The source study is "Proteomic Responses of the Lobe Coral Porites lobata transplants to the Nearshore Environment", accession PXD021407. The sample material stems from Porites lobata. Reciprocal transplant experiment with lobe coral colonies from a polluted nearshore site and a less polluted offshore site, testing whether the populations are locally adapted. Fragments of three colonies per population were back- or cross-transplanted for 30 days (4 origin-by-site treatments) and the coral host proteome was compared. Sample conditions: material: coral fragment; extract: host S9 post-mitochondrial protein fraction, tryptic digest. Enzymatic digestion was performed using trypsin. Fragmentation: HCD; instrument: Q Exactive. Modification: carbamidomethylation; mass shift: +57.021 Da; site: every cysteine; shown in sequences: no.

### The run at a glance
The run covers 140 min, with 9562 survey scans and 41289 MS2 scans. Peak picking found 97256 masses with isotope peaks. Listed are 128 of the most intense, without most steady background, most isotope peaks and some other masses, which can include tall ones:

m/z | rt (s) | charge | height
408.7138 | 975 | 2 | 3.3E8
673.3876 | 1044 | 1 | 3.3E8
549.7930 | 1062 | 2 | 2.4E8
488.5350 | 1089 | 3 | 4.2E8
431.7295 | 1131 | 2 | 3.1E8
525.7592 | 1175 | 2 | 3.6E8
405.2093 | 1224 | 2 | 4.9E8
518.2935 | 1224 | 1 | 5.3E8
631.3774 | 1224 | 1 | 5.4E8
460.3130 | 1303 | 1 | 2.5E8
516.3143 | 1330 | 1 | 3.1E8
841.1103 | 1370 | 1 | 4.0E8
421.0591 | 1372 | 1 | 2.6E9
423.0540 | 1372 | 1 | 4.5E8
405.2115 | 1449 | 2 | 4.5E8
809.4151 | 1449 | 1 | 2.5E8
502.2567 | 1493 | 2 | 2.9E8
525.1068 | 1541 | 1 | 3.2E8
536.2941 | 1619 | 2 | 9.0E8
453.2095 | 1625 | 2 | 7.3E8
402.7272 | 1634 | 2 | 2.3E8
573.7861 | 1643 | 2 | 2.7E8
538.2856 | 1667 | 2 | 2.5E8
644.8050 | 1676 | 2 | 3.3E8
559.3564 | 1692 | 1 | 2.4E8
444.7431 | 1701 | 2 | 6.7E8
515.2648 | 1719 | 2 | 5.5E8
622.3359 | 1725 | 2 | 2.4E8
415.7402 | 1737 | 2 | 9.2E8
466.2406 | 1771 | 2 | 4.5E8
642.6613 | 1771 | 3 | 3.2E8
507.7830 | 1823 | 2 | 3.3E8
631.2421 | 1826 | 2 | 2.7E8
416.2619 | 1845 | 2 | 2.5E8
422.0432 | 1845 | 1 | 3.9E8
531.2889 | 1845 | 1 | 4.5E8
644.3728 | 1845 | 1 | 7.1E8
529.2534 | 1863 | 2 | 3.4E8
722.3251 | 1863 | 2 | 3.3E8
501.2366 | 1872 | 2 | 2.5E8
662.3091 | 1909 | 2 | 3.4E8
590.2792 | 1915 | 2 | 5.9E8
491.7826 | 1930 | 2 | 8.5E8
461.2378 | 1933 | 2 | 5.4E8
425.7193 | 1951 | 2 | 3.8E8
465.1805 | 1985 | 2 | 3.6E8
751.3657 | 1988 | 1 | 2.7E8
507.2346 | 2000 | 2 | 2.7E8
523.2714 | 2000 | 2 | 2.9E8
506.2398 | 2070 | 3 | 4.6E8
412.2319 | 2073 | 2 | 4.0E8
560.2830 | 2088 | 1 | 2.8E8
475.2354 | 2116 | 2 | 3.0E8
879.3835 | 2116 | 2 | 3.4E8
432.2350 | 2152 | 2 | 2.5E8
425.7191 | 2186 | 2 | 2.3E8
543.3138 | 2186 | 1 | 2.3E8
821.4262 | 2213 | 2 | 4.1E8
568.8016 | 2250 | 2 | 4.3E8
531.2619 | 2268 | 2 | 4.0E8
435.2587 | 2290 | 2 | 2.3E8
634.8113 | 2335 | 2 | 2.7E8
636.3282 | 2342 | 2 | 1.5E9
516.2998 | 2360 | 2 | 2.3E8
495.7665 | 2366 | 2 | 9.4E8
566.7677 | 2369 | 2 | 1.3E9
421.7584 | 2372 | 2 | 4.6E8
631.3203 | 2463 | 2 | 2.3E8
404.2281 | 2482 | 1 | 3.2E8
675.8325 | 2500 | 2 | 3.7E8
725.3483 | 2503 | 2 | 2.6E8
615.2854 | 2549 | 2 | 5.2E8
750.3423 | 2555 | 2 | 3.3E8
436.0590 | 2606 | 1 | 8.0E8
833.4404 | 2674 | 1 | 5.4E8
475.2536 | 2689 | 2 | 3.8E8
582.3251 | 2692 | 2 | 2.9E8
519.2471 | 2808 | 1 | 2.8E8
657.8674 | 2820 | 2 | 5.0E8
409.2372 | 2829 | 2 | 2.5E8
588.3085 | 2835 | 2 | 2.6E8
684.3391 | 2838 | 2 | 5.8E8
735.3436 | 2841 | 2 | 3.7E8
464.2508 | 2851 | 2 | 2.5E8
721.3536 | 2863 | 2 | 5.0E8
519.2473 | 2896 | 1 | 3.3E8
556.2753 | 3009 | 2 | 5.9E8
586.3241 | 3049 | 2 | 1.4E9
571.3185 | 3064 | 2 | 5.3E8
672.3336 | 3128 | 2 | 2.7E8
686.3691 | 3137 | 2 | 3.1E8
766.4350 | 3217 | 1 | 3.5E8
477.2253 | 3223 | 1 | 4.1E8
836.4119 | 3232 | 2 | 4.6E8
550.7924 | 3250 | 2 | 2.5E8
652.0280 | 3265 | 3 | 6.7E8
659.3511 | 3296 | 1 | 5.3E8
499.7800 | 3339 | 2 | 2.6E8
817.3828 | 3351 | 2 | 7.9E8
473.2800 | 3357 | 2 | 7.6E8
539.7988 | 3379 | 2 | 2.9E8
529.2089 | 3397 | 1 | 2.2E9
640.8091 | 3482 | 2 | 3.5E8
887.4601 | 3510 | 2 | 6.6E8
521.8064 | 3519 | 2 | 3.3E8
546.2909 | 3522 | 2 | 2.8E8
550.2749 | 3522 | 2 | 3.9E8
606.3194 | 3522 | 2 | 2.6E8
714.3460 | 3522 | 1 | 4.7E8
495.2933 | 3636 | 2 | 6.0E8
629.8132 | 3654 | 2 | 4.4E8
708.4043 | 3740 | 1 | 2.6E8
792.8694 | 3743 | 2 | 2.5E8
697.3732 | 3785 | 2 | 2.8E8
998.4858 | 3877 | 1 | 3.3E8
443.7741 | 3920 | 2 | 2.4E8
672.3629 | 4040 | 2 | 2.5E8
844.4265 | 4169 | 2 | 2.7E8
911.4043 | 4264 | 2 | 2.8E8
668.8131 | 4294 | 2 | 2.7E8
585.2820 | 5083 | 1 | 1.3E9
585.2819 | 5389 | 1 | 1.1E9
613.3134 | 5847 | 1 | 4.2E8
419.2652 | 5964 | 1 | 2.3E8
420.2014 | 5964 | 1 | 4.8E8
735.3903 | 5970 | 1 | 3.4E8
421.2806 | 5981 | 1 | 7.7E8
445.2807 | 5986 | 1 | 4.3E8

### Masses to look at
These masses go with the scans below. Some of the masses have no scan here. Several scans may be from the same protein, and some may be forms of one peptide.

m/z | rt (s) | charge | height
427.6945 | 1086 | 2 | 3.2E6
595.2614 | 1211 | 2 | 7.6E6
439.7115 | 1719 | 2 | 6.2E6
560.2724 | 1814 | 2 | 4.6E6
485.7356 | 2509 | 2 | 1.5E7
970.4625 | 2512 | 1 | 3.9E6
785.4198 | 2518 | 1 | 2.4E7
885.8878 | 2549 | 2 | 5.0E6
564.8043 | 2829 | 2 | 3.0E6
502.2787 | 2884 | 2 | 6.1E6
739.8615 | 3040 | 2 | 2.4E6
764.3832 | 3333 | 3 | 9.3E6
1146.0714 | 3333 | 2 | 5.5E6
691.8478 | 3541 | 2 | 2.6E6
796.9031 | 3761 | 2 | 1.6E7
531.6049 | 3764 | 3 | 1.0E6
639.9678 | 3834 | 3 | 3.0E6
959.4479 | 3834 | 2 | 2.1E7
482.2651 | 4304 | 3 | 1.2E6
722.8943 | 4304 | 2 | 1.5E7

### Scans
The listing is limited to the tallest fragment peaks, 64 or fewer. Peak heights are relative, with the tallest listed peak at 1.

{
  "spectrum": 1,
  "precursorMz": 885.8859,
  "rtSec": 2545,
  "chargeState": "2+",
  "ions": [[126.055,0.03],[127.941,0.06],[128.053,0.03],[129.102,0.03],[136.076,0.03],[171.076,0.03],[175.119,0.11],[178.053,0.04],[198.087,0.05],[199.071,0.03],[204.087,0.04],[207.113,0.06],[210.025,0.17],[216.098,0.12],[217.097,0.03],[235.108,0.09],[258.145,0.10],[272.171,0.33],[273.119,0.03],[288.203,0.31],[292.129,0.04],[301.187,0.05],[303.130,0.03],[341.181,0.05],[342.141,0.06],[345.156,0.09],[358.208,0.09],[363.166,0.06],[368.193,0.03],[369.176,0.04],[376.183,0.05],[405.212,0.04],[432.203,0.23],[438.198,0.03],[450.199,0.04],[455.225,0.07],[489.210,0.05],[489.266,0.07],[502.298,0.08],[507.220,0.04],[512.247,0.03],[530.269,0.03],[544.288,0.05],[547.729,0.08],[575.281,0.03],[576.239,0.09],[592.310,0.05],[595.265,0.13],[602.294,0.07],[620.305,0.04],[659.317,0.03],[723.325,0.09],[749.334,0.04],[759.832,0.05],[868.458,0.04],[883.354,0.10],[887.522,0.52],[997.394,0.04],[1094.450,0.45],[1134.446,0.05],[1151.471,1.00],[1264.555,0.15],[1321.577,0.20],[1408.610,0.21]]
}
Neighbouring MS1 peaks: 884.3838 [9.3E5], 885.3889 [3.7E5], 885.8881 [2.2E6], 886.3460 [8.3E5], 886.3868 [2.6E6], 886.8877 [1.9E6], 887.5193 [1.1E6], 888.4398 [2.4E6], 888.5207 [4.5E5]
Potential peptides: {"FSQSGLGPNCQYCPR": 0.99}
Source protein: Sushi, von Willebrand factor type A, EGF and pentraxin domain-containing protein 1-like (PLOB_00043026, A0ABN8N1P3)
Ion assignments: imm. Y = 136.076, y1+ = 175.119, SQ-H2O internal = 198.087, a2+ = 207.113, SQ internal = 216.098, b2-H2O+ = 217.097, b2+ = 235.108, SGL internal = 258.145, y2+ = 272.171, QSG internal = 273.119, QY internal = 292.129, SQS internal = 303.130, b3-H2O+ = 345.156, b3+ = 363.166, y3+ = 432.203, b4+ = 450.199, b5-H2O+ = 489.210, b5+ = 507.220, y8++ = 547.729, y9++ = 576.239, a6+ = 592.310, y4+ = 595.265, b6-H2O+ = 602.294, b6+ = 620.305, b7-H2O+ = 659.317, y5+ = 723.325, y13-H2O++ = 759.832, y6+ = 883.354, y7+ = 997.394, y8+ = 1094.450, y9-NH3+ = 1134.446, y9+ = 1151.471, y10+ = 1264.555, y11+ = 1321.577, y12+ = 1408.610

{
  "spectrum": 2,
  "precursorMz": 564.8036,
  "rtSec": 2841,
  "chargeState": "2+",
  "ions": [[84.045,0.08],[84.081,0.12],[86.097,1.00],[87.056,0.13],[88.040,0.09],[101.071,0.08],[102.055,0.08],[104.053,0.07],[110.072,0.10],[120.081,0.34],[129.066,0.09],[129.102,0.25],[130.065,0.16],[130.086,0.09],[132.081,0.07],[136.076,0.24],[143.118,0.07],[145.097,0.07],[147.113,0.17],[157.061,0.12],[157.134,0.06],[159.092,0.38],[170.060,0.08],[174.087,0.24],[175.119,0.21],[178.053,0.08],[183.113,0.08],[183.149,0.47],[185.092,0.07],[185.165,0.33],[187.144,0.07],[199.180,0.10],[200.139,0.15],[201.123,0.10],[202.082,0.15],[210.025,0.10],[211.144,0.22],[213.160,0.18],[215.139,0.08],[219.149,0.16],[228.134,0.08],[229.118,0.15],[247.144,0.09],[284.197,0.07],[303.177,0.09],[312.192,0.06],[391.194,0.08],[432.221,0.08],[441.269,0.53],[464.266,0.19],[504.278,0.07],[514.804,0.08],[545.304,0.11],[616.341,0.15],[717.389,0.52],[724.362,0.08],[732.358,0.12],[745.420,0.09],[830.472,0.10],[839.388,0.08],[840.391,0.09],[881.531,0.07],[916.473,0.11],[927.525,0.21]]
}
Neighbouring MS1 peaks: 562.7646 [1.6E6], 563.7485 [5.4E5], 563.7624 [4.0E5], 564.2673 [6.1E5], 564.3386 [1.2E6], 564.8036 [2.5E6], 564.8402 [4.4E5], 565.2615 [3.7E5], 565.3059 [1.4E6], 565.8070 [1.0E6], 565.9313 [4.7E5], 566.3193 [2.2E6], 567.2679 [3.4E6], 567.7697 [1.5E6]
Potential peptides: {"NSPITAIEGAR": 0.99}
Source protein: Glycerate kinase (PLOB_00042907, A0ABN8N105)
Ion assignments: imm. E-H2O = 84.045, imm. L/I = 86.097, a1+ = 87.056, imm. E = 102.055, a2+ = 174.087, y1+ = 175.119, b2+ = 202.082, y3+ = 303.177, PIT internal = 312.192, y4+ = 432.221, y9++ = 464.266, y5+ = 545.304, y6+ = 616.341, y7+ = 717.389, y8+ = 830.472, y9+ = 927.525

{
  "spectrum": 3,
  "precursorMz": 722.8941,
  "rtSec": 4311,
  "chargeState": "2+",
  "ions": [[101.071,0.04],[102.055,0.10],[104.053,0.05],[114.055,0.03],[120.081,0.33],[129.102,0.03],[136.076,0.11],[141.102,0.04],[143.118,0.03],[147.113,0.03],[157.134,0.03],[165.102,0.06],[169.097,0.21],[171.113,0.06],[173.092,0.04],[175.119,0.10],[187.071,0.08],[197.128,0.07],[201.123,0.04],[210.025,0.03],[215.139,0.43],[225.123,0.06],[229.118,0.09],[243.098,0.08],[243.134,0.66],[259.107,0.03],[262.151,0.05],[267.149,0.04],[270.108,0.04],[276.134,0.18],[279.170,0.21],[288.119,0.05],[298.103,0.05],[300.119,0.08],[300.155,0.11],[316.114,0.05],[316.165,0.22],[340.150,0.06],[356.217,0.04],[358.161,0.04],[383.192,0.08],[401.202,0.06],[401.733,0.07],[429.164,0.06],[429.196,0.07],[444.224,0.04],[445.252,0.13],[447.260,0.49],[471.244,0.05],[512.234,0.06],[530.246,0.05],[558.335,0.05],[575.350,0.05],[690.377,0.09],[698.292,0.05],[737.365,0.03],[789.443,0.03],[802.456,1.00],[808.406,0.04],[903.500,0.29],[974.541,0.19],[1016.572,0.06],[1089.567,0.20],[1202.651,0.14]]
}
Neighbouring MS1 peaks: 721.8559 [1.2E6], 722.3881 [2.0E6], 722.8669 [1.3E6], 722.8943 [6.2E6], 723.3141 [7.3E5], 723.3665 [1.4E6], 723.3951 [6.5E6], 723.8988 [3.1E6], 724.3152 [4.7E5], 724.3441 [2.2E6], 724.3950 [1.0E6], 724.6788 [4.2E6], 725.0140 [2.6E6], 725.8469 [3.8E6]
Potential peptides: {"LELDATPFLGNVR": 0.99}
Source protein: Peroxiredoxin-5 (PLOB_00022057, A0ABN8NMZ8)
Ion assignments: imm. E = 102.055, imm. F = 120.081, LG-CO internal = 143.118, LG internal = 171.113, AT internal = 173.092, y1+ = 175.119, DA internal = 187.071, LD-CO internal = 201.123, a2+ = 215.139, b2-H2O+ = 225.123, LD internal = 229.118, b2+ = 243.134, DAT-H2O internal = 270.108, DAT internal = 288.119, LDA internal = 300.155, ELD-H2O internal = 340.150, b3+ = 356.217, ELD internal = 358.161, LDAT internal = 401.202, y7++ = 401.733, ELDA internal = 429.196, y4+ = 445.252, b4+ = 471.244, y5+ = 558.335, y7+ = 802.456, y8+ = 903.500, y9+ = 974.541, y10+ = 1089.567, y11+ = 1202.651

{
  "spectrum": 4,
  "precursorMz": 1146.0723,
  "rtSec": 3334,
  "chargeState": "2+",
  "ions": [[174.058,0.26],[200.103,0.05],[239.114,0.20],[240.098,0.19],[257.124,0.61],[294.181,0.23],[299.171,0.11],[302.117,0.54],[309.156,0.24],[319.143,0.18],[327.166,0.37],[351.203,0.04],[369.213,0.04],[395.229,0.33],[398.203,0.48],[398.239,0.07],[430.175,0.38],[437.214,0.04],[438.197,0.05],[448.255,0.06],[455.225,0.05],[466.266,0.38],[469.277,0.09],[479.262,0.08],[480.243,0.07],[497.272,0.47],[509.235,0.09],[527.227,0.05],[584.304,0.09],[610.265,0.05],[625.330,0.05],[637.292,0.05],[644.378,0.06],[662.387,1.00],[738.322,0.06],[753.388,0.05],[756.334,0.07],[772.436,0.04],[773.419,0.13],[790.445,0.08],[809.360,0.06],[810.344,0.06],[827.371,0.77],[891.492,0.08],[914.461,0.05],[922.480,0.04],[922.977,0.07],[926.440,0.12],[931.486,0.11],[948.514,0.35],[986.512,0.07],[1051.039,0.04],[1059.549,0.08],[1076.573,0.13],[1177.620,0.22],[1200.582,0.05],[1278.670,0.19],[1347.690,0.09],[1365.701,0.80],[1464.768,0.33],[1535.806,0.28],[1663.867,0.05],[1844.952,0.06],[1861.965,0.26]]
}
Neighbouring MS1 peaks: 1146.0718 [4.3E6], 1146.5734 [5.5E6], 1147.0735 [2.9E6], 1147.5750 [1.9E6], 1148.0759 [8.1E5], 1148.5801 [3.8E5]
Potential peptides: {"[Acetyl]-MQQPTQAVSTTQGTQPVATFK": 0.99}
Source protein: GTP-binding nuclear protein (PLOB_00011295, A0ABN8NFA2)
Ion assignments: b1+ = 174.058, QA internal = 200.103, QQ internal = 257.124, y2+ = 294.181, QAV internal = 299.171, b2+ = 302.117, QPT-H2O internal = 309.156, QPT internal = 327.166, PVAT internal = 369.213, y3+ = 395.229, PTQA internal = 398.203, b3+ = 430.175, y4-H2O+ = 448.255, QQPT internal = 455.225, y4+ = 466.266, PTQAV internal = 497.272, b4+ = 527.227, PTQAVS internal = 584.304, b5-H2O+ = 610.265, y6-H2O+ = 644.378, y6+ = 662.387, b6-H2O+ = 738.322, b6+ = 756.334, y7-H2O+ = 772.436, y7-NH3+ = 773.419, y7+ = 790.445, b7-H2O+ = 809.360, b7-NH3+ = 810.344, b7+ = 827.371, y8+ = 891.492, y18-H2O++ = 922.480, y18-NH3++ = 922.977, b8+ = 926.440, y18++ = 931.486, y9+ = 948.514, y19-H2O++ = 986.512, y20-NH3++ = 1051.039, y20++ = 1059.549, y10+ = 1076.573, y11+ = 1177.620, y12+ = 1278.670, y13-H2O+ = 1347.690, y13+ = 1365.701, y14+ = 1464.768, y15+ = 1535.806, y16+ = 1663.867, y18-NH3+ = 1844.952, y18+ = 1861.965

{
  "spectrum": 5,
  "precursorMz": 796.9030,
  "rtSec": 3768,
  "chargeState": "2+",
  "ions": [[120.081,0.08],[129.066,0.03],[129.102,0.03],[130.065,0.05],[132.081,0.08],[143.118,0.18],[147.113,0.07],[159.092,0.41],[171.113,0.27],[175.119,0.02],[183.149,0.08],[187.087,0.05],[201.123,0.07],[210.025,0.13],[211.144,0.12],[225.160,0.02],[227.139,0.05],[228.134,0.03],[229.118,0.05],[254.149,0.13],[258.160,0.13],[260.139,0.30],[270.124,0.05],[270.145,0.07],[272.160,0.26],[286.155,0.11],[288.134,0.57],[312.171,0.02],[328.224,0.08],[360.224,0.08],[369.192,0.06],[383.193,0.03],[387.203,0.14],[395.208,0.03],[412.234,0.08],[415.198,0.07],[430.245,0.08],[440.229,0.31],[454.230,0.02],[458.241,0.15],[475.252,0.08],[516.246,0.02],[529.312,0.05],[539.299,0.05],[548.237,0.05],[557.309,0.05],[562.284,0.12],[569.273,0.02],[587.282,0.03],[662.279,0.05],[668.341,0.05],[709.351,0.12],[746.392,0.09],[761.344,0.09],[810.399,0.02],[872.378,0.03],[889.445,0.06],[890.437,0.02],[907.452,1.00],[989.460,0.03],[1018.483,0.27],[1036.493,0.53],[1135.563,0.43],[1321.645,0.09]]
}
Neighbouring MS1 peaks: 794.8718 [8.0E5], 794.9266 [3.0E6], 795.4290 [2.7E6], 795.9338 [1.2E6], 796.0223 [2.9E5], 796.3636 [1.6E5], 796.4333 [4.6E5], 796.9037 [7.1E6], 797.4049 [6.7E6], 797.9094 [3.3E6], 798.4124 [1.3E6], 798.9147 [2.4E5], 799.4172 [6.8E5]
Potential peptides: {"AVTWVEPTFSDNVK": 0.99}
Source protein: Sushi, von Willebrand factor type A, EGF and pentraxin domain-containing protein 1-like (PLOB_00043026, A0ABN8N1P3)
Ion assignments: imm. F = 120.081, y1-H2O+ = 129.102, a2+ = 143.118, y1+ = 147.113, imm. W = 159.092, b2+ = 171.113, VT internal = 201.123, VE internal = 229.118, b3-H2O+ = 254.149, WV-CO internal = 258.160, TW-CO internal = 260.139, TW-H2O internal = 270.124, b3+ = 272.160, WV internal = 286.155, TW internal = 288.134, y3+ = 360.224, VTW-H2O internal = 369.192, VTW internal = 387.203, WVE internal = 415.198, a4+ = 430.245, b4-H2O+ = 440.229, y8++ = 454.230, b4+ = 458.241, y4+ = 475.252, TWVE internal = 516.246, a5+ = 529.312, b5-H2O+ = 539.299, PTFSD internal = 548.237, b5+ = 557.309, y5+ = 562.284, PTFSDN internal = 662.279, b6-H2O+ = 668.341, y6+ = 709.351, y7+ = 810.399, y8-H2O+ = 889.445, y8+ = 907.452, y9-H2O+ = 1018.483, y9+ = 1036.493, y10+ = 1135.563, y11+ = 1321.645

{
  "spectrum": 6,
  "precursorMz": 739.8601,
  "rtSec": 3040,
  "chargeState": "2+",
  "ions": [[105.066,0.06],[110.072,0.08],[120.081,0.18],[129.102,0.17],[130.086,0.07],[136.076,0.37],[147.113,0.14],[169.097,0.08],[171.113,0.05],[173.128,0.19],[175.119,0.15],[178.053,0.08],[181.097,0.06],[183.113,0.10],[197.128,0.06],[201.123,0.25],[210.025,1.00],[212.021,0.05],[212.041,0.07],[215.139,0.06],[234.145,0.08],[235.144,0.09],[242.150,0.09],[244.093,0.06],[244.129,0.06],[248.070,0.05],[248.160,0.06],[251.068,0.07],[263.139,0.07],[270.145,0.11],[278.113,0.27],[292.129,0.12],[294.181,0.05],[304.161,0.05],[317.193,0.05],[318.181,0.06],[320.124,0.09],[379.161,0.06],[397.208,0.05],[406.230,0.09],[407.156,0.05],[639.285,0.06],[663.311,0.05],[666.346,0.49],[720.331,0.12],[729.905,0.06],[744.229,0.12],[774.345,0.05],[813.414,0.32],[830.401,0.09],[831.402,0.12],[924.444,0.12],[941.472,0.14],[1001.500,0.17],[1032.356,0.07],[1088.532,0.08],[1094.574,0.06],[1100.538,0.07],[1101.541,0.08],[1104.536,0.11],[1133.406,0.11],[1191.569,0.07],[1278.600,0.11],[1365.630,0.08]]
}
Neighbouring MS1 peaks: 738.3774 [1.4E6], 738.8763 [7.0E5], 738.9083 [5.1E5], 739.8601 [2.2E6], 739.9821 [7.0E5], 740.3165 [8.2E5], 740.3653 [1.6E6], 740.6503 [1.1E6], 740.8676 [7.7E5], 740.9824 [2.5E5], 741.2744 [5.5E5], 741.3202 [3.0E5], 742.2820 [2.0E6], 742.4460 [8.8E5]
Potential peptides: {"ISSSYQFPYGTTK": 0.99}
Source protein: Sushi, von Willebrand factor type A, EGF and pentraxin domain-containing protein 1-like (PLOB_00043026, A0ABN8N1P3)
Ion assignments: imm. F = 120.081, y1-H2O+ = 129.102, y1-NH3+ = 130.086, imm. Y = 136.076, y1+ = 147.113, a2+ = 173.128, b2-H2O+ = 183.113, b2+ = 201.123, y2+ = 248.160, b3-H2O+ = 270.145, SYQ internal = 379.161, y4+ = 406.230, y6+ = 666.346, y7+ = 813.414, y8-NH3+ = 924.444, y8+ = 941.472, y9+ = 1104.536, y10+ = 1191.569, y11+ = 1278.600, y12+ = 1365.630

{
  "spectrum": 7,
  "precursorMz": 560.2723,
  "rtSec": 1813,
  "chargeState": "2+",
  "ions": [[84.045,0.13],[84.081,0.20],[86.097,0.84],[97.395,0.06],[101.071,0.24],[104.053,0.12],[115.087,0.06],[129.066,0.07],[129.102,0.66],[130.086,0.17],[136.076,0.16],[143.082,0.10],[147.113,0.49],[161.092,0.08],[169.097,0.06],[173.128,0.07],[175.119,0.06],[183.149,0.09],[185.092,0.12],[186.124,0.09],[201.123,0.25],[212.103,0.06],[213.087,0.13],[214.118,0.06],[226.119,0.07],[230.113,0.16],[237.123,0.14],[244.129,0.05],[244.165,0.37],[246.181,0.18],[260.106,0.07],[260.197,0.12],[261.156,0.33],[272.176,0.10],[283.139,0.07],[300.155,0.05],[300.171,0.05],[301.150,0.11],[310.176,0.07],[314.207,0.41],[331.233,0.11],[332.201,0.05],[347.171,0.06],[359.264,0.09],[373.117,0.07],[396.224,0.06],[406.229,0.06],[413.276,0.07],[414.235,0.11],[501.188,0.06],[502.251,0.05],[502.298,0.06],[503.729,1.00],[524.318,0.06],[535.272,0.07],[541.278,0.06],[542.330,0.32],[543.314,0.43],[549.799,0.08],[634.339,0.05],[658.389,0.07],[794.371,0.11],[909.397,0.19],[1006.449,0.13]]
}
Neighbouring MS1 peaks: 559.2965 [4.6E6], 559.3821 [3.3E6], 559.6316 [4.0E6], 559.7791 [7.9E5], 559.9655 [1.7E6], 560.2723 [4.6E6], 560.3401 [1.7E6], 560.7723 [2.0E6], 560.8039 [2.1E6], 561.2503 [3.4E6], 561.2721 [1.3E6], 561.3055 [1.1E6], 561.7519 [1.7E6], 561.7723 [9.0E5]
Potential peptides: {"IPDCVEASTK": 0.99}
Source protein: Sushi, von Willebrand factor type A, EGF and pentraxin domain-containing protein 1-like (PLOB_00043026, A0ABN8N1P3)
Ion assignments: imm. E-H2O = 84.045, imm. K-NH3 = 84.081, imm. L/I = 86.097, y1-H2O+ = 129.102, y1-NH3+ = 130.086, y1+ = 147.113, a2+ = 183.149, VEA internal = 300.155, PDC internal = 373.117, y4+ = 406.229, y9++ = 503.729, y5+ = 535.272, y6+ = 634.339, y7+ = 794.371, y8+ = 909.397, y9+ = 1006.449

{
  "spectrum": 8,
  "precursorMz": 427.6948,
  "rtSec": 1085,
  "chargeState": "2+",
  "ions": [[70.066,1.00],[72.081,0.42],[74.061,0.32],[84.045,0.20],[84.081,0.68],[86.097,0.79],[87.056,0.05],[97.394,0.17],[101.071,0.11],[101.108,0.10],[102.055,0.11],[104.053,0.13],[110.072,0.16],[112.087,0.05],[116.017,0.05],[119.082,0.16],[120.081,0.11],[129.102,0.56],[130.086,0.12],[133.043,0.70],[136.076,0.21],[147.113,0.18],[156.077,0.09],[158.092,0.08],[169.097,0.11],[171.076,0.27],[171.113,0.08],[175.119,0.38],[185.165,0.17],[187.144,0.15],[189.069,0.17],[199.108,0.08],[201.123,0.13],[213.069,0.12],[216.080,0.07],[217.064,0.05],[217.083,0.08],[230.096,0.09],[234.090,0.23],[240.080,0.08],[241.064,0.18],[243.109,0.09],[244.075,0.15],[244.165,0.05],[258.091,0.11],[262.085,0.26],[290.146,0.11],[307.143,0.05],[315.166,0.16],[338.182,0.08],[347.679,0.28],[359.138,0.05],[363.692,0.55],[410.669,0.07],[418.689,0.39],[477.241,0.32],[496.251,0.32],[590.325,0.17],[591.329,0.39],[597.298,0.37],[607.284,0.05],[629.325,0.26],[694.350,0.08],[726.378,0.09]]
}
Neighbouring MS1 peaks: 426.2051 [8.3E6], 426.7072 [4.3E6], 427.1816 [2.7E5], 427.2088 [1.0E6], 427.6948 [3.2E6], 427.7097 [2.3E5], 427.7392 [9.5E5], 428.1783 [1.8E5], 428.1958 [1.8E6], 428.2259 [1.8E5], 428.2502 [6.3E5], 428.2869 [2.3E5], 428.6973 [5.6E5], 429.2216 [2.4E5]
Potential peptides: {"CPTGTYR": 0.98}
Source protein: Sushi, von Willebrand factor type A, EGF and pentraxin domain-containing protein 1-like (PLOB_00043026, A0ABN8N1P3)
Ion assignments: imm. P = 70.066, imm. T = 74.061, imm. R-NH3 = 112.087, a1+ = 133.043, imm. Y = 136.076, y1-NH3+ = 158.092, y1+ = 175.119, a2+ = 230.096, b2-H2O+ = 240.080, b2+ = 258.091, y5-H2O++ = 290.146, y2+ = 338.182, y6++ = 347.679, b3+ = 359.138, parent-H2O++ = 418.689, y4+ = 496.251, y5+ = 597.298, y6+ = 694.350

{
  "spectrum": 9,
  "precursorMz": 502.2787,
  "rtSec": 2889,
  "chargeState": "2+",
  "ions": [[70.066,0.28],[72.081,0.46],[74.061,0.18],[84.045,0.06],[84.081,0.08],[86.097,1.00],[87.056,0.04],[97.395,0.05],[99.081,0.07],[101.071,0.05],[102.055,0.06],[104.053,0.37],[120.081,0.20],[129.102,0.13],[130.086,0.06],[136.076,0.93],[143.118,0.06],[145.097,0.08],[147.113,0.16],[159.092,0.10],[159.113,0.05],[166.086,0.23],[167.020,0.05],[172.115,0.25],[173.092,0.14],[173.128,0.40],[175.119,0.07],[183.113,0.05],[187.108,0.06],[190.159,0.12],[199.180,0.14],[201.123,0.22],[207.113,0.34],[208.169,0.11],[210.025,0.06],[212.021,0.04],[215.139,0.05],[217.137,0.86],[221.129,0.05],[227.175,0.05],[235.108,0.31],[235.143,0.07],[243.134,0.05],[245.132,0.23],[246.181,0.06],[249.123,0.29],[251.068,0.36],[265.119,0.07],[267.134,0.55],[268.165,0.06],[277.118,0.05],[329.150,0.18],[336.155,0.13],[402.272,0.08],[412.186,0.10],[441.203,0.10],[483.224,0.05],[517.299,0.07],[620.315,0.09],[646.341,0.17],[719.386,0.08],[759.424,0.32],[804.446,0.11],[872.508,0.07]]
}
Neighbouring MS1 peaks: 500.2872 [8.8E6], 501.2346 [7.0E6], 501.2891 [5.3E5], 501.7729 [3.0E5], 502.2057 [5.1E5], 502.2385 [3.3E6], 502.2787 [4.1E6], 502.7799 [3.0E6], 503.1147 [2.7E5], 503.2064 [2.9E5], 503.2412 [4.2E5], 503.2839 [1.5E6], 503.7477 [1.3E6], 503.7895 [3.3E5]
Potential peptides: {"MLIEDGVVK": 0.98}
Source protein: Peroxiredoxin-5 (PLOB_00022057, A0ABN8NMZ8)
Ion assignments: imm. V = 72.081, imm. E-H2O = 84.045, imm. K-NH3 = 84.081, imm. L/I = 86.097, imm. E = 102.055, imm. M = 104.053, y1-H2O+ = 129.102, y1-NH3+ = 130.086, y1+ = 147.113, a2+ = 217.137, b2+ = 245.132, y2+ = 246.181, y4+ = 402.272, y5+ = 517.299, y6+ = 646.341, y7+ = 759.424, y8+ = 872.508

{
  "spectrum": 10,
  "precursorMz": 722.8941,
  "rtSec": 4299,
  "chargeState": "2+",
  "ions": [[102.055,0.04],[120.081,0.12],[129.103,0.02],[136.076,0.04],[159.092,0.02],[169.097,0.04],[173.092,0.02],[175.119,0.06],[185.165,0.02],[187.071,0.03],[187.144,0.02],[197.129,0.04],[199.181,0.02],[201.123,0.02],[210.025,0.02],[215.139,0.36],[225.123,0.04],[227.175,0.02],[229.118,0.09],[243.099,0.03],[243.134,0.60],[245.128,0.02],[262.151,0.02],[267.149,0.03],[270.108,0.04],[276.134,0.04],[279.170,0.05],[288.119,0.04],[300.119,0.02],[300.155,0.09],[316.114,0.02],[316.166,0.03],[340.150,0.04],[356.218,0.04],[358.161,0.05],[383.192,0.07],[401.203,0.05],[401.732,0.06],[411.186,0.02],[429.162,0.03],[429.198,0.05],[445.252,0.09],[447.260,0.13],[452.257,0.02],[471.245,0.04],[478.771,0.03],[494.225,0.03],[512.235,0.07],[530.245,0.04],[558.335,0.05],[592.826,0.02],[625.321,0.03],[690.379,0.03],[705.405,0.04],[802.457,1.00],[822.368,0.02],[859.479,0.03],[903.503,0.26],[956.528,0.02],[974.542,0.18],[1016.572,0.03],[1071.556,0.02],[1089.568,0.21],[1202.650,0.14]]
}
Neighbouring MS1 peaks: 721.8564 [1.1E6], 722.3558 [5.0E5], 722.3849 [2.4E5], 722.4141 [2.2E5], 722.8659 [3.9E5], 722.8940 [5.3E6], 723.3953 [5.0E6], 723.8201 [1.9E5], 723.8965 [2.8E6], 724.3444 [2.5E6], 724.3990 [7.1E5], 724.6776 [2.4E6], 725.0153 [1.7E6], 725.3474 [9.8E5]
Same precursor as scan 3 and at about the same time. Shared peaks include that scan's y4+, y5+, y7+, y7++, y8+, y9+, y10+ and y11+.
Potential peptides: {"LELDATPFLGNVR": 0.99}
Source protein: Peroxiredoxin-5 (PLOB_00022057, A0ABN8NMZ8)
Ion assignments: imm. E = 102.055, imm. F = 120.081, AT internal = 173.092, y1+ = 175.119, DA internal = 187.071, LD-CO internal = 201.123, a2+ = 215.139, b2-H2O+ = 225.123, LD internal = 229.118, b2+ = 243.134, PF internal = 245.128, DAT-H2O internal = 270.108, DAT internal = 288.119, LDA internal = 300.155, ELD-H2O internal = 340.150, b3+ = 356.218, ELD internal = 358.161, LDAT internal = 401.203, y7++ = 401.732, ELDA internal = 429.198, y4+ = 445.252, y8++ = 452.257, b4+ = 471.245, y9-H2O++ = 478.771, y5+ = 558.335, y11-H2O++ = 592.826, b6-H2O+ = 625.321, y6+ = 705.405, y7+ = 802.457, y8+ = 903.503, y9-H2O+ = 956.528, y9+ = 974.542, y10-H2O+ = 1071.556, y10+ = 1089.568, y11+ = 1202.650

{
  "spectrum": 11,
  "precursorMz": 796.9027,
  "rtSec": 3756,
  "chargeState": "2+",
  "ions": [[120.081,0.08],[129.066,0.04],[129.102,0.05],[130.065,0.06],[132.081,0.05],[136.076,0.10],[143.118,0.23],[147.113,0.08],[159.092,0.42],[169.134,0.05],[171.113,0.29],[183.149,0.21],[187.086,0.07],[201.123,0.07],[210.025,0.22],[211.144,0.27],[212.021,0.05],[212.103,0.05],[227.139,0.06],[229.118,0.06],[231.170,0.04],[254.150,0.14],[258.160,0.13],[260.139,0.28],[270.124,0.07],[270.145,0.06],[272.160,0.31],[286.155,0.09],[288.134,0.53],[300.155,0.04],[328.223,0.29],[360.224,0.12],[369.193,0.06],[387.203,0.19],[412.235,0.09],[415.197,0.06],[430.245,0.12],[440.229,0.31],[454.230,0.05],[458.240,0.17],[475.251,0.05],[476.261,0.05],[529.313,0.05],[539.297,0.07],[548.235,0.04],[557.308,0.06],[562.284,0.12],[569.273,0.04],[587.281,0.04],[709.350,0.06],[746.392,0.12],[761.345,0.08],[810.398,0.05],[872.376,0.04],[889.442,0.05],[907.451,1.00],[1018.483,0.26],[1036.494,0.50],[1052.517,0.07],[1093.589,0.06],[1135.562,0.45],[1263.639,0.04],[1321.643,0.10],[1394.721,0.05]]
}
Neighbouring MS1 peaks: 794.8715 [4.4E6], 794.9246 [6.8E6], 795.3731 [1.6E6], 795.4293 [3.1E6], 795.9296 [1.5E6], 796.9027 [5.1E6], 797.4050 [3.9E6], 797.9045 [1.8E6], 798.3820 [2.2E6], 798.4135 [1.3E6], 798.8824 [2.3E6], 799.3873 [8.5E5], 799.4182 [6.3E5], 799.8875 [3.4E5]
Same precursor as scan 5 and at about the same time. Recurring here: scan 5's y5+, y6+, y7+, y8+, y8++, y9+, y10+ and y11+.
Potential peptides: {"AVTWVEPTFSDNVK": 0.99}
Source protein: Sushi, von Willebrand factor type A, EGF and pentraxin domain-containing protein 1-like (PLOB_00043026, A0ABN8N1P3)
Ion assignments: imm. F = 120.081, y1-H2O+ = 129.102, a2+ = 143.118, y1+ = 147.113, imm. W = 159.092, b2+ = 171.113, VT internal = 201.123, VE internal = 229.118, b3-H2O+ = 254.150, WV-CO internal = 258.160, TW-CO internal = 260.139, TW-H2O internal = 270.124, b3+ = 272.160, WV internal = 286.155, TW internal = 288.134, y3+ = 360.224, VTW-H2O internal = 369.193, VTW internal = 387.203, WVE internal = 415.197, a4+ = 430.245, b4-H2O+ = 440.229, y8++ = 454.230, b4+ = 458.240, y4+ = 475.251, a5+ = 529.313, b5-H2O+ = 539.297, PTFSD internal = 548.235, b5+ = 557.308, y5+ = 562.284, y6+ = 709.350, y7+ = 810.398, y8-H2O+ = 889.442, y8+ = 907.451, y9-H2O+ = 1018.483, y9+ = 1036.494, y10+ = 1135.562, y11+ = 1321.643

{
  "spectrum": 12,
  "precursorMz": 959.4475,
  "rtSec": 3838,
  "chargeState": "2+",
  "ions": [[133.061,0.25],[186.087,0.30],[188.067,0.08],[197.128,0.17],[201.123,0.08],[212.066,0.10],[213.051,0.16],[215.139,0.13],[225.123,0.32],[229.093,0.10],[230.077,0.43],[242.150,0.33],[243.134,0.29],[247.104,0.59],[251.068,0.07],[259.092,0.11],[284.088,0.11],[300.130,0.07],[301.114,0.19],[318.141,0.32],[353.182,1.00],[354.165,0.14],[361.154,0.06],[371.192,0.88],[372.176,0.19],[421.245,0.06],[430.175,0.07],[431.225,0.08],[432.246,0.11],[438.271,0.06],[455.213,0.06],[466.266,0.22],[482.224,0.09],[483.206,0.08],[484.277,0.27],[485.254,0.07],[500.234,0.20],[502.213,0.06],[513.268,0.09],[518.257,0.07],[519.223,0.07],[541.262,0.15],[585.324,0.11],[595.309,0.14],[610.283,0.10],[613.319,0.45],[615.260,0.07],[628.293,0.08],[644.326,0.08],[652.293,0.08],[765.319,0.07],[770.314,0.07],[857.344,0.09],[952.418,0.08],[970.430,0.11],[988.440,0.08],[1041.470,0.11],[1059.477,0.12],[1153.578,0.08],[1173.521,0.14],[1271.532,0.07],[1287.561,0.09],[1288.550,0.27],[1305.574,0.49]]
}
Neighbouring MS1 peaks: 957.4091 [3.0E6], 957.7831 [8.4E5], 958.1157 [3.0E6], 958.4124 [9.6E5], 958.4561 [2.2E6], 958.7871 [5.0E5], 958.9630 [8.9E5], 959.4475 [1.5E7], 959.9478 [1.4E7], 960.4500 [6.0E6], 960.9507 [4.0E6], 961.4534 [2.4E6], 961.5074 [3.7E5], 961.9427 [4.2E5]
Potential peptides: {"ELQLEPDGTGLSCSLANN": 0.99}
Source protein: Peroxiredoxin-5 (PLOB_00022057, A0ABN8NMZ8)
Ion assignments: y1+ = 133.061, AN internal = 186.087, LS internal = 201.123, a2+ = 215.139, b2-H2O+ = 225.123, y2-H2O+ = 229.093, y2-NH3+ = 230.077, LQ internal = 242.150, b2+ = 243.134, y2+ = 247.104, y3-H2O+ = 300.130, y3-NH3+ = 301.114, y3+ = 318.141, b3-H2O+ = 353.182, b3-NH3+ = 354.165, LSC internal = 361.154, b3+ = 371.192, y4+ = 431.225, LEPD internal = 455.213, b4-H2O+ = 466.266, b4+ = 484.277, y5+ = 518.257, PDGTGL internal = 541.262, a5+ = 585.324, b5-H2O+ = 595.309, b5+ = 613.319, y7+ = 765.319, b11+ = 1153.578, y13-H2O+ = 1287.561, y13-NH3+ = 1288.550, y13+ = 1305.574

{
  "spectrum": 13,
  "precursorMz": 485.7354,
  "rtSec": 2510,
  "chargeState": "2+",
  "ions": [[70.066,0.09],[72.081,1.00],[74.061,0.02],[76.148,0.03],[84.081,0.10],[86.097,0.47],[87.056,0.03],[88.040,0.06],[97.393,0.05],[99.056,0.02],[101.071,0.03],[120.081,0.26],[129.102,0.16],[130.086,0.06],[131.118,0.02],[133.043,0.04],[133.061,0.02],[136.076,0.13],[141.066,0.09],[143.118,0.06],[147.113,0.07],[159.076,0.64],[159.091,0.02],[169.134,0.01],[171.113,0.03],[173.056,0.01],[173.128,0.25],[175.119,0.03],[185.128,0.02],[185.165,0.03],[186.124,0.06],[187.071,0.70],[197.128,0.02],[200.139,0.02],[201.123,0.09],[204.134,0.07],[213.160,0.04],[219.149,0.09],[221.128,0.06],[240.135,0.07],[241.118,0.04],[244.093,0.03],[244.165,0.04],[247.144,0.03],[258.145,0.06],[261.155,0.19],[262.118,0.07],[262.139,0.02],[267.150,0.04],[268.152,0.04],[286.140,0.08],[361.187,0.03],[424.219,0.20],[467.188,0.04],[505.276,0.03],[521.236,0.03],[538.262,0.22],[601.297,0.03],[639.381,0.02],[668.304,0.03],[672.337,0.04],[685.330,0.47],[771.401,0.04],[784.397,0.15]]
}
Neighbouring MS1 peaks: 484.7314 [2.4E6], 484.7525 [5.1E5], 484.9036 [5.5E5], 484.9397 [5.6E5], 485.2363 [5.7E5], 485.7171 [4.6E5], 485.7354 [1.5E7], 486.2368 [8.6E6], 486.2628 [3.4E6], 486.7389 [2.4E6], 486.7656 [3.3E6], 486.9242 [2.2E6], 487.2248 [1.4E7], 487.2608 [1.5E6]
Potential peptides: {"DAVFNYGGK": 0.99}
Source protein: Sushi, von Willebrand factor type A, EGF and pentraxin domain-containing protein 1-like (PLOB_00043026, A0ABN8N1P3)
Ion assignments: imm. V = 72.081, imm. K-NH3 = 84.081, imm. N = 87.056, a1+ = 88.040, imm. F = 120.081, y1-H2O+ = 129.102, y1-NH3+ = 130.086, imm. Y = 136.076, AV-CO internal = 143.118, y1+ = 147.113, a2+ = 159.076, AV internal = 171.113, y2-H2O+ = 186.124, b2+ = 187.071, y2+ = 204.134, VF-CO internal = 219.149, VF internal = 247.144, a3+ = 258.145, y3+ = 261.155, FN internal = 262.118, b3+ = 286.140, VFN internal = 361.187, y4+ = 424.219, y5-NH3+ = 521.236, y5+ = 538.262, y6-NH3+ = 668.304, y6+ = 685.330, y7+ = 784.397

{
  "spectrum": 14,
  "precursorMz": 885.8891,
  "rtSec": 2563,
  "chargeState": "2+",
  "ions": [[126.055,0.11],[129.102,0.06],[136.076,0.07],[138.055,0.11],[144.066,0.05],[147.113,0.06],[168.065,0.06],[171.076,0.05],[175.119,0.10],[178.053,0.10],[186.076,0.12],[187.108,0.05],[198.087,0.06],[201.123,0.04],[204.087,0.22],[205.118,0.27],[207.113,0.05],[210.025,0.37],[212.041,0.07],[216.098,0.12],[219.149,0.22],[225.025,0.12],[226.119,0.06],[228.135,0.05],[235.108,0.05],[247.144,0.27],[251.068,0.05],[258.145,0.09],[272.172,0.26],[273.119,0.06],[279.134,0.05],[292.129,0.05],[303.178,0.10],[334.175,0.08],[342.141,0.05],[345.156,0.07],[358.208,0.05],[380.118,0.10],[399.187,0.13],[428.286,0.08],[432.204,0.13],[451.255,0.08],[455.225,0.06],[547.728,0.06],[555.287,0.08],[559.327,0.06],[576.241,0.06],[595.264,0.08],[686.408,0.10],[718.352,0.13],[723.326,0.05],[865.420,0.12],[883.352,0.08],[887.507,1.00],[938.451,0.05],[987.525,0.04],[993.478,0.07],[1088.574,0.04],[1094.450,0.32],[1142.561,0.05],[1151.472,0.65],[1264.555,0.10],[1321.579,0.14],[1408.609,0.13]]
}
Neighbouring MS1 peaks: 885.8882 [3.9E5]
The same precursor as scan 1 and at about the same time. The peaks in common include scan 1's y6+, y8+, y8++, y9+, y9++, y10+, y11+ and y12+.
Potential peptides: {"FSQSGLGPNCQYCPR": 0.99}
Source protein: Sushi, von Willebrand factor type A, EGF and pentraxin domain-containing protein 1-like (PLOB_00043026, A0ABN8N1P3)
Ion assignments: imm. Y = 136.076, y1+ = 175.119, a2+ = 207.113, GLG internal = 228.135, b2+ = 235.108, SGL internal = 258.145, y2+ = 272.172, QSG internal = 273.119, b3-H2O+ = 345.156, y3+ = 432.204, y8++ = 547.728, y9++ = 576.241, y4+ = 595.264, y5+ = 723.326, y6+ = 883.352, y8+ = 1094.450, y9+ = 1151.472, y10+ = 1264.555, y11+ = 1321.579, y12+ = 1408.609

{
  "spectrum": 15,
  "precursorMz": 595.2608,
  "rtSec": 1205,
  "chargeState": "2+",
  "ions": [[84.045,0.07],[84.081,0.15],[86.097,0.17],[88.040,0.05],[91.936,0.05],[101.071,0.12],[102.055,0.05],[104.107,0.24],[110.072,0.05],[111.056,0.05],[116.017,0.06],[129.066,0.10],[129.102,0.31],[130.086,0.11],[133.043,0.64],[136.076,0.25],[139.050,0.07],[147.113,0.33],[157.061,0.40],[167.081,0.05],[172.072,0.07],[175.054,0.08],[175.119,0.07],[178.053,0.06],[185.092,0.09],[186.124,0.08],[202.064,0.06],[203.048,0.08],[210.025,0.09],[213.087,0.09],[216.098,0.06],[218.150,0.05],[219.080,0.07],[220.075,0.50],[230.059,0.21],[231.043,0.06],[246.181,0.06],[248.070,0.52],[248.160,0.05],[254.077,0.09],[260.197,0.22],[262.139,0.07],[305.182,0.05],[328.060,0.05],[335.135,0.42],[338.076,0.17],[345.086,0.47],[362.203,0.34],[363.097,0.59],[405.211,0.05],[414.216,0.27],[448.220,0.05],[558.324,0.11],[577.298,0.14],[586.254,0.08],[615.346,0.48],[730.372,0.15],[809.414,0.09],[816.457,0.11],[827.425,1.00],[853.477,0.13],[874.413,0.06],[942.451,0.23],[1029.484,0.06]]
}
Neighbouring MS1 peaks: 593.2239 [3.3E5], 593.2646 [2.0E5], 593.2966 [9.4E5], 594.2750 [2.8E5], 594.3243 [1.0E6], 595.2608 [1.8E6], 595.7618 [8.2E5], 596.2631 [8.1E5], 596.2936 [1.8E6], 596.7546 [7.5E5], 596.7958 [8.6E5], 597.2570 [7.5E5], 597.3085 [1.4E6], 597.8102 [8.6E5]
Potential peptides: {"CSDPDGPVGGTK": 0.99}
Source protein: Sushi, von Willebrand factor type A, EGF and pentraxin domain-containing protein 1-like (PLOB_00043026, A0ABN8N1P3)
Ion assignments: imm. K-NH3 = 84.081, imm. D = 88.040, y1-H2O+ = 129.102, y1-NH3+ = 130.086, a1+ = 133.043, y1+ = 147.113, DP-CO internal = 185.092, DP internal = 213.087, GGT internal = 216.098, a2+ = 220.075, b2-H2O+ = 230.059, b2+ = 248.070, y2+ = 248.160, y3+ = 305.182, b3-H2O+ = 345.086, y4+ = 362.203, b3+ = 363.097, y9-H2O++ = 405.211, y9++ = 414.216, y6+ = 558.324, parent-H2O++ = 586.254, y7+ = 615.346, y8+ = 730.372, y9-H2O+ = 809.414, y9+ = 827.425, y10+ = 942.451, y11+ = 1029.484

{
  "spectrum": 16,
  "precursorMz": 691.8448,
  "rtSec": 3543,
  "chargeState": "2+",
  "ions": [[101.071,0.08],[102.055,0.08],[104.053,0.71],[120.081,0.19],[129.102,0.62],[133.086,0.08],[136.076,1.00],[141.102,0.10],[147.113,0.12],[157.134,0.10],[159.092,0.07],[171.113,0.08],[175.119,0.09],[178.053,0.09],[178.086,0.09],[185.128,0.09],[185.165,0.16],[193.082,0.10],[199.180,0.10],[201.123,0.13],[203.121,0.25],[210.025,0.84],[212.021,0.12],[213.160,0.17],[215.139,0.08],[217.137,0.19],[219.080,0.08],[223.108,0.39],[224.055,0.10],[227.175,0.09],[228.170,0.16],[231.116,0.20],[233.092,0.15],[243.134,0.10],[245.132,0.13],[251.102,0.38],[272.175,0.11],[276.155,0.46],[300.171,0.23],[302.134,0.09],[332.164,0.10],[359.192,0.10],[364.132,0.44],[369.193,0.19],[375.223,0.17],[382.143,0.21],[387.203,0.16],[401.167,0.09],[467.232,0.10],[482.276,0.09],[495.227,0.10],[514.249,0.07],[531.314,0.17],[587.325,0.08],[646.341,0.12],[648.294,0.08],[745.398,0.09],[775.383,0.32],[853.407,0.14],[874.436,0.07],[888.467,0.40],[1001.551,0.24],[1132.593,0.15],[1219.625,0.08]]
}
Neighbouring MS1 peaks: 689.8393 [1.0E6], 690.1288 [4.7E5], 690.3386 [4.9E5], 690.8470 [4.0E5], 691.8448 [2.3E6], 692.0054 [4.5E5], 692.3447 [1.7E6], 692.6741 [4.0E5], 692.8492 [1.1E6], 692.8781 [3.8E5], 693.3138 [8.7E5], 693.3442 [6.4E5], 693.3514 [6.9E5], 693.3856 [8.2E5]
Potential peptides: {"YSMLIEDGVVKE": 0.99}
Source protein: Peroxiredoxin-5 (PLOB_00022057, A0ABN8NMZ8)
Ion assignments: imm. E = 102.055, imm. M = 104.053, imm. Y = 136.076, LI-CO internal = 199.180, IE-CO internal = 215.139, ML-CO internal = 217.137, SM internal = 219.080, a2+ = 223.108, LI internal = 227.175, VK internal = 228.170, b2-H2O+ = 233.092, IE internal = 243.134, ML internal = 245.132, b2+ = 251.102, y2+ = 276.155, SML internal = 332.164, b3-H2O+ = 364.132, y3+ = 375.223, b3+ = 382.143, EDGV internal = 401.167, a4+ = 467.232, b4+ = 495.227, y5+ = 531.314, y6+ = 646.341, y7+ = 775.383, y8+ = 888.467, y9+ = 1001.551, y10+ = 1132.593, y11+ = 1219.625

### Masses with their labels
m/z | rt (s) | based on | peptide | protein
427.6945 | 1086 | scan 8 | CPTGTYR | Sushi, von Willebrand factor type A, EGF and pentraxin domain-containing protein 1-like (A0ABN8N1P3)
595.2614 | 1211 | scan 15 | CSDPDGPVGGTK | Sushi, von Willebrand factor type A, EGF and pentraxin domain-containing protein 1-like (A0ABN8N1P3)
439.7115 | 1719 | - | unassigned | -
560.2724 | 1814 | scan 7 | IPDCVEASTK | Sushi, von Willebrand factor type A, EGF and pentraxin domain-containing protein 1-like (A0ABN8N1P3)
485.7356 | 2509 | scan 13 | DAVFNYGGK | Sushi, von Willebrand factor type A, EGF and pentraxin domain-containing protein 1-like (A0ABN8N1P3)
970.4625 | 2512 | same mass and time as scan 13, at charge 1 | DAVFNYGGK | Sushi, von Willebrand factor type A, EGF and pentraxin domain-containing protein 1-like (A0ABN8N1P3)
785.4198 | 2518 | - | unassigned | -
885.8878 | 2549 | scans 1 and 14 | FSQSGLGPNCQYCPR | Sushi, von Willebrand factor type A, EGF and pentraxin domain-containing protein 1-like (A0ABN8N1P3)
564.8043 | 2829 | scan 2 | NSPITAIEGAR | Glycerate kinase (A0ABN8N105)
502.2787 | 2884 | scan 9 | MLIEDGVVK | Peroxiredoxin-5 (A0ABN8NMZ8)
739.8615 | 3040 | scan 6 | ISSSYQFPYGTTK | Sushi, von Willebrand factor type A, EGF and pentraxin domain-containing protein 1-like (A0ABN8N1P3)
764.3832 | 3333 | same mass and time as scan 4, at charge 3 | [Acetyl]-MQQPTQAVSTTQGTQPVATFK | GTP-binding nuclear protein (A0ABN8NFA2)
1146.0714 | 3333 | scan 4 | [Acetyl]-MQQPTQAVSTTQGTQPVATFK | GTP-binding nuclear protein (A0ABN8NFA2)
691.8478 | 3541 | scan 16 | YSMLIEDGVVKE | Peroxiredoxin-5 (A0ABN8NMZ8)
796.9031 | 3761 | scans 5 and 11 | AVTWVEPTFSDNVK | Sushi, von Willebrand factor type A, EGF and pentraxin domain-containing protein 1-like (A0ABN8N1P3)
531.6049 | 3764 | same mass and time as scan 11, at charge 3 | AVTWVEPTFSDNVK | Sushi, von Willebrand factor type A, EGF and pentraxin domain-containing protein 1-like (A0ABN8N1P3)
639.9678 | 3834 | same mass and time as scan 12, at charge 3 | ELQLEPDGTGLSCSLANN | Peroxiredoxin-5 (A0ABN8NMZ8)
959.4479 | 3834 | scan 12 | ELQLEPDGTGLSCSLANN | Peroxiredoxin-5 (A0ABN8NMZ8)
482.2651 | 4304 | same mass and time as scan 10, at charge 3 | LELDATPFLGNVR | Peroxiredoxin-5 (A0ABN8NMZ8)
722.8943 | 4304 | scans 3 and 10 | LELDATPFLGNVR | Peroxiredoxin-5 (A0ABN8NMZ8)

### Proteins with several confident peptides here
- Scans 1, 5, 6, 7, 8, 11, 13, 14 and 15: 7 peptides of Sushi, von Willebrand factor type A, EGF and pentraxin domain-containing protein 1-like (PLOB_00043026, A0ABN8N1P3). These scans cover residues 113-121, 455-467, 511-524, 570-581, 624-633, 661-667 and 718-732 of its 881 residues.
- Scans 3, 9, 10, 12 and 16: 4 peptides of Peroxiredoxin-5 (PLOB_00022057, A0ABN8NMZ8). These scans cover residues 137-149 and 153-181 of its 186 residues.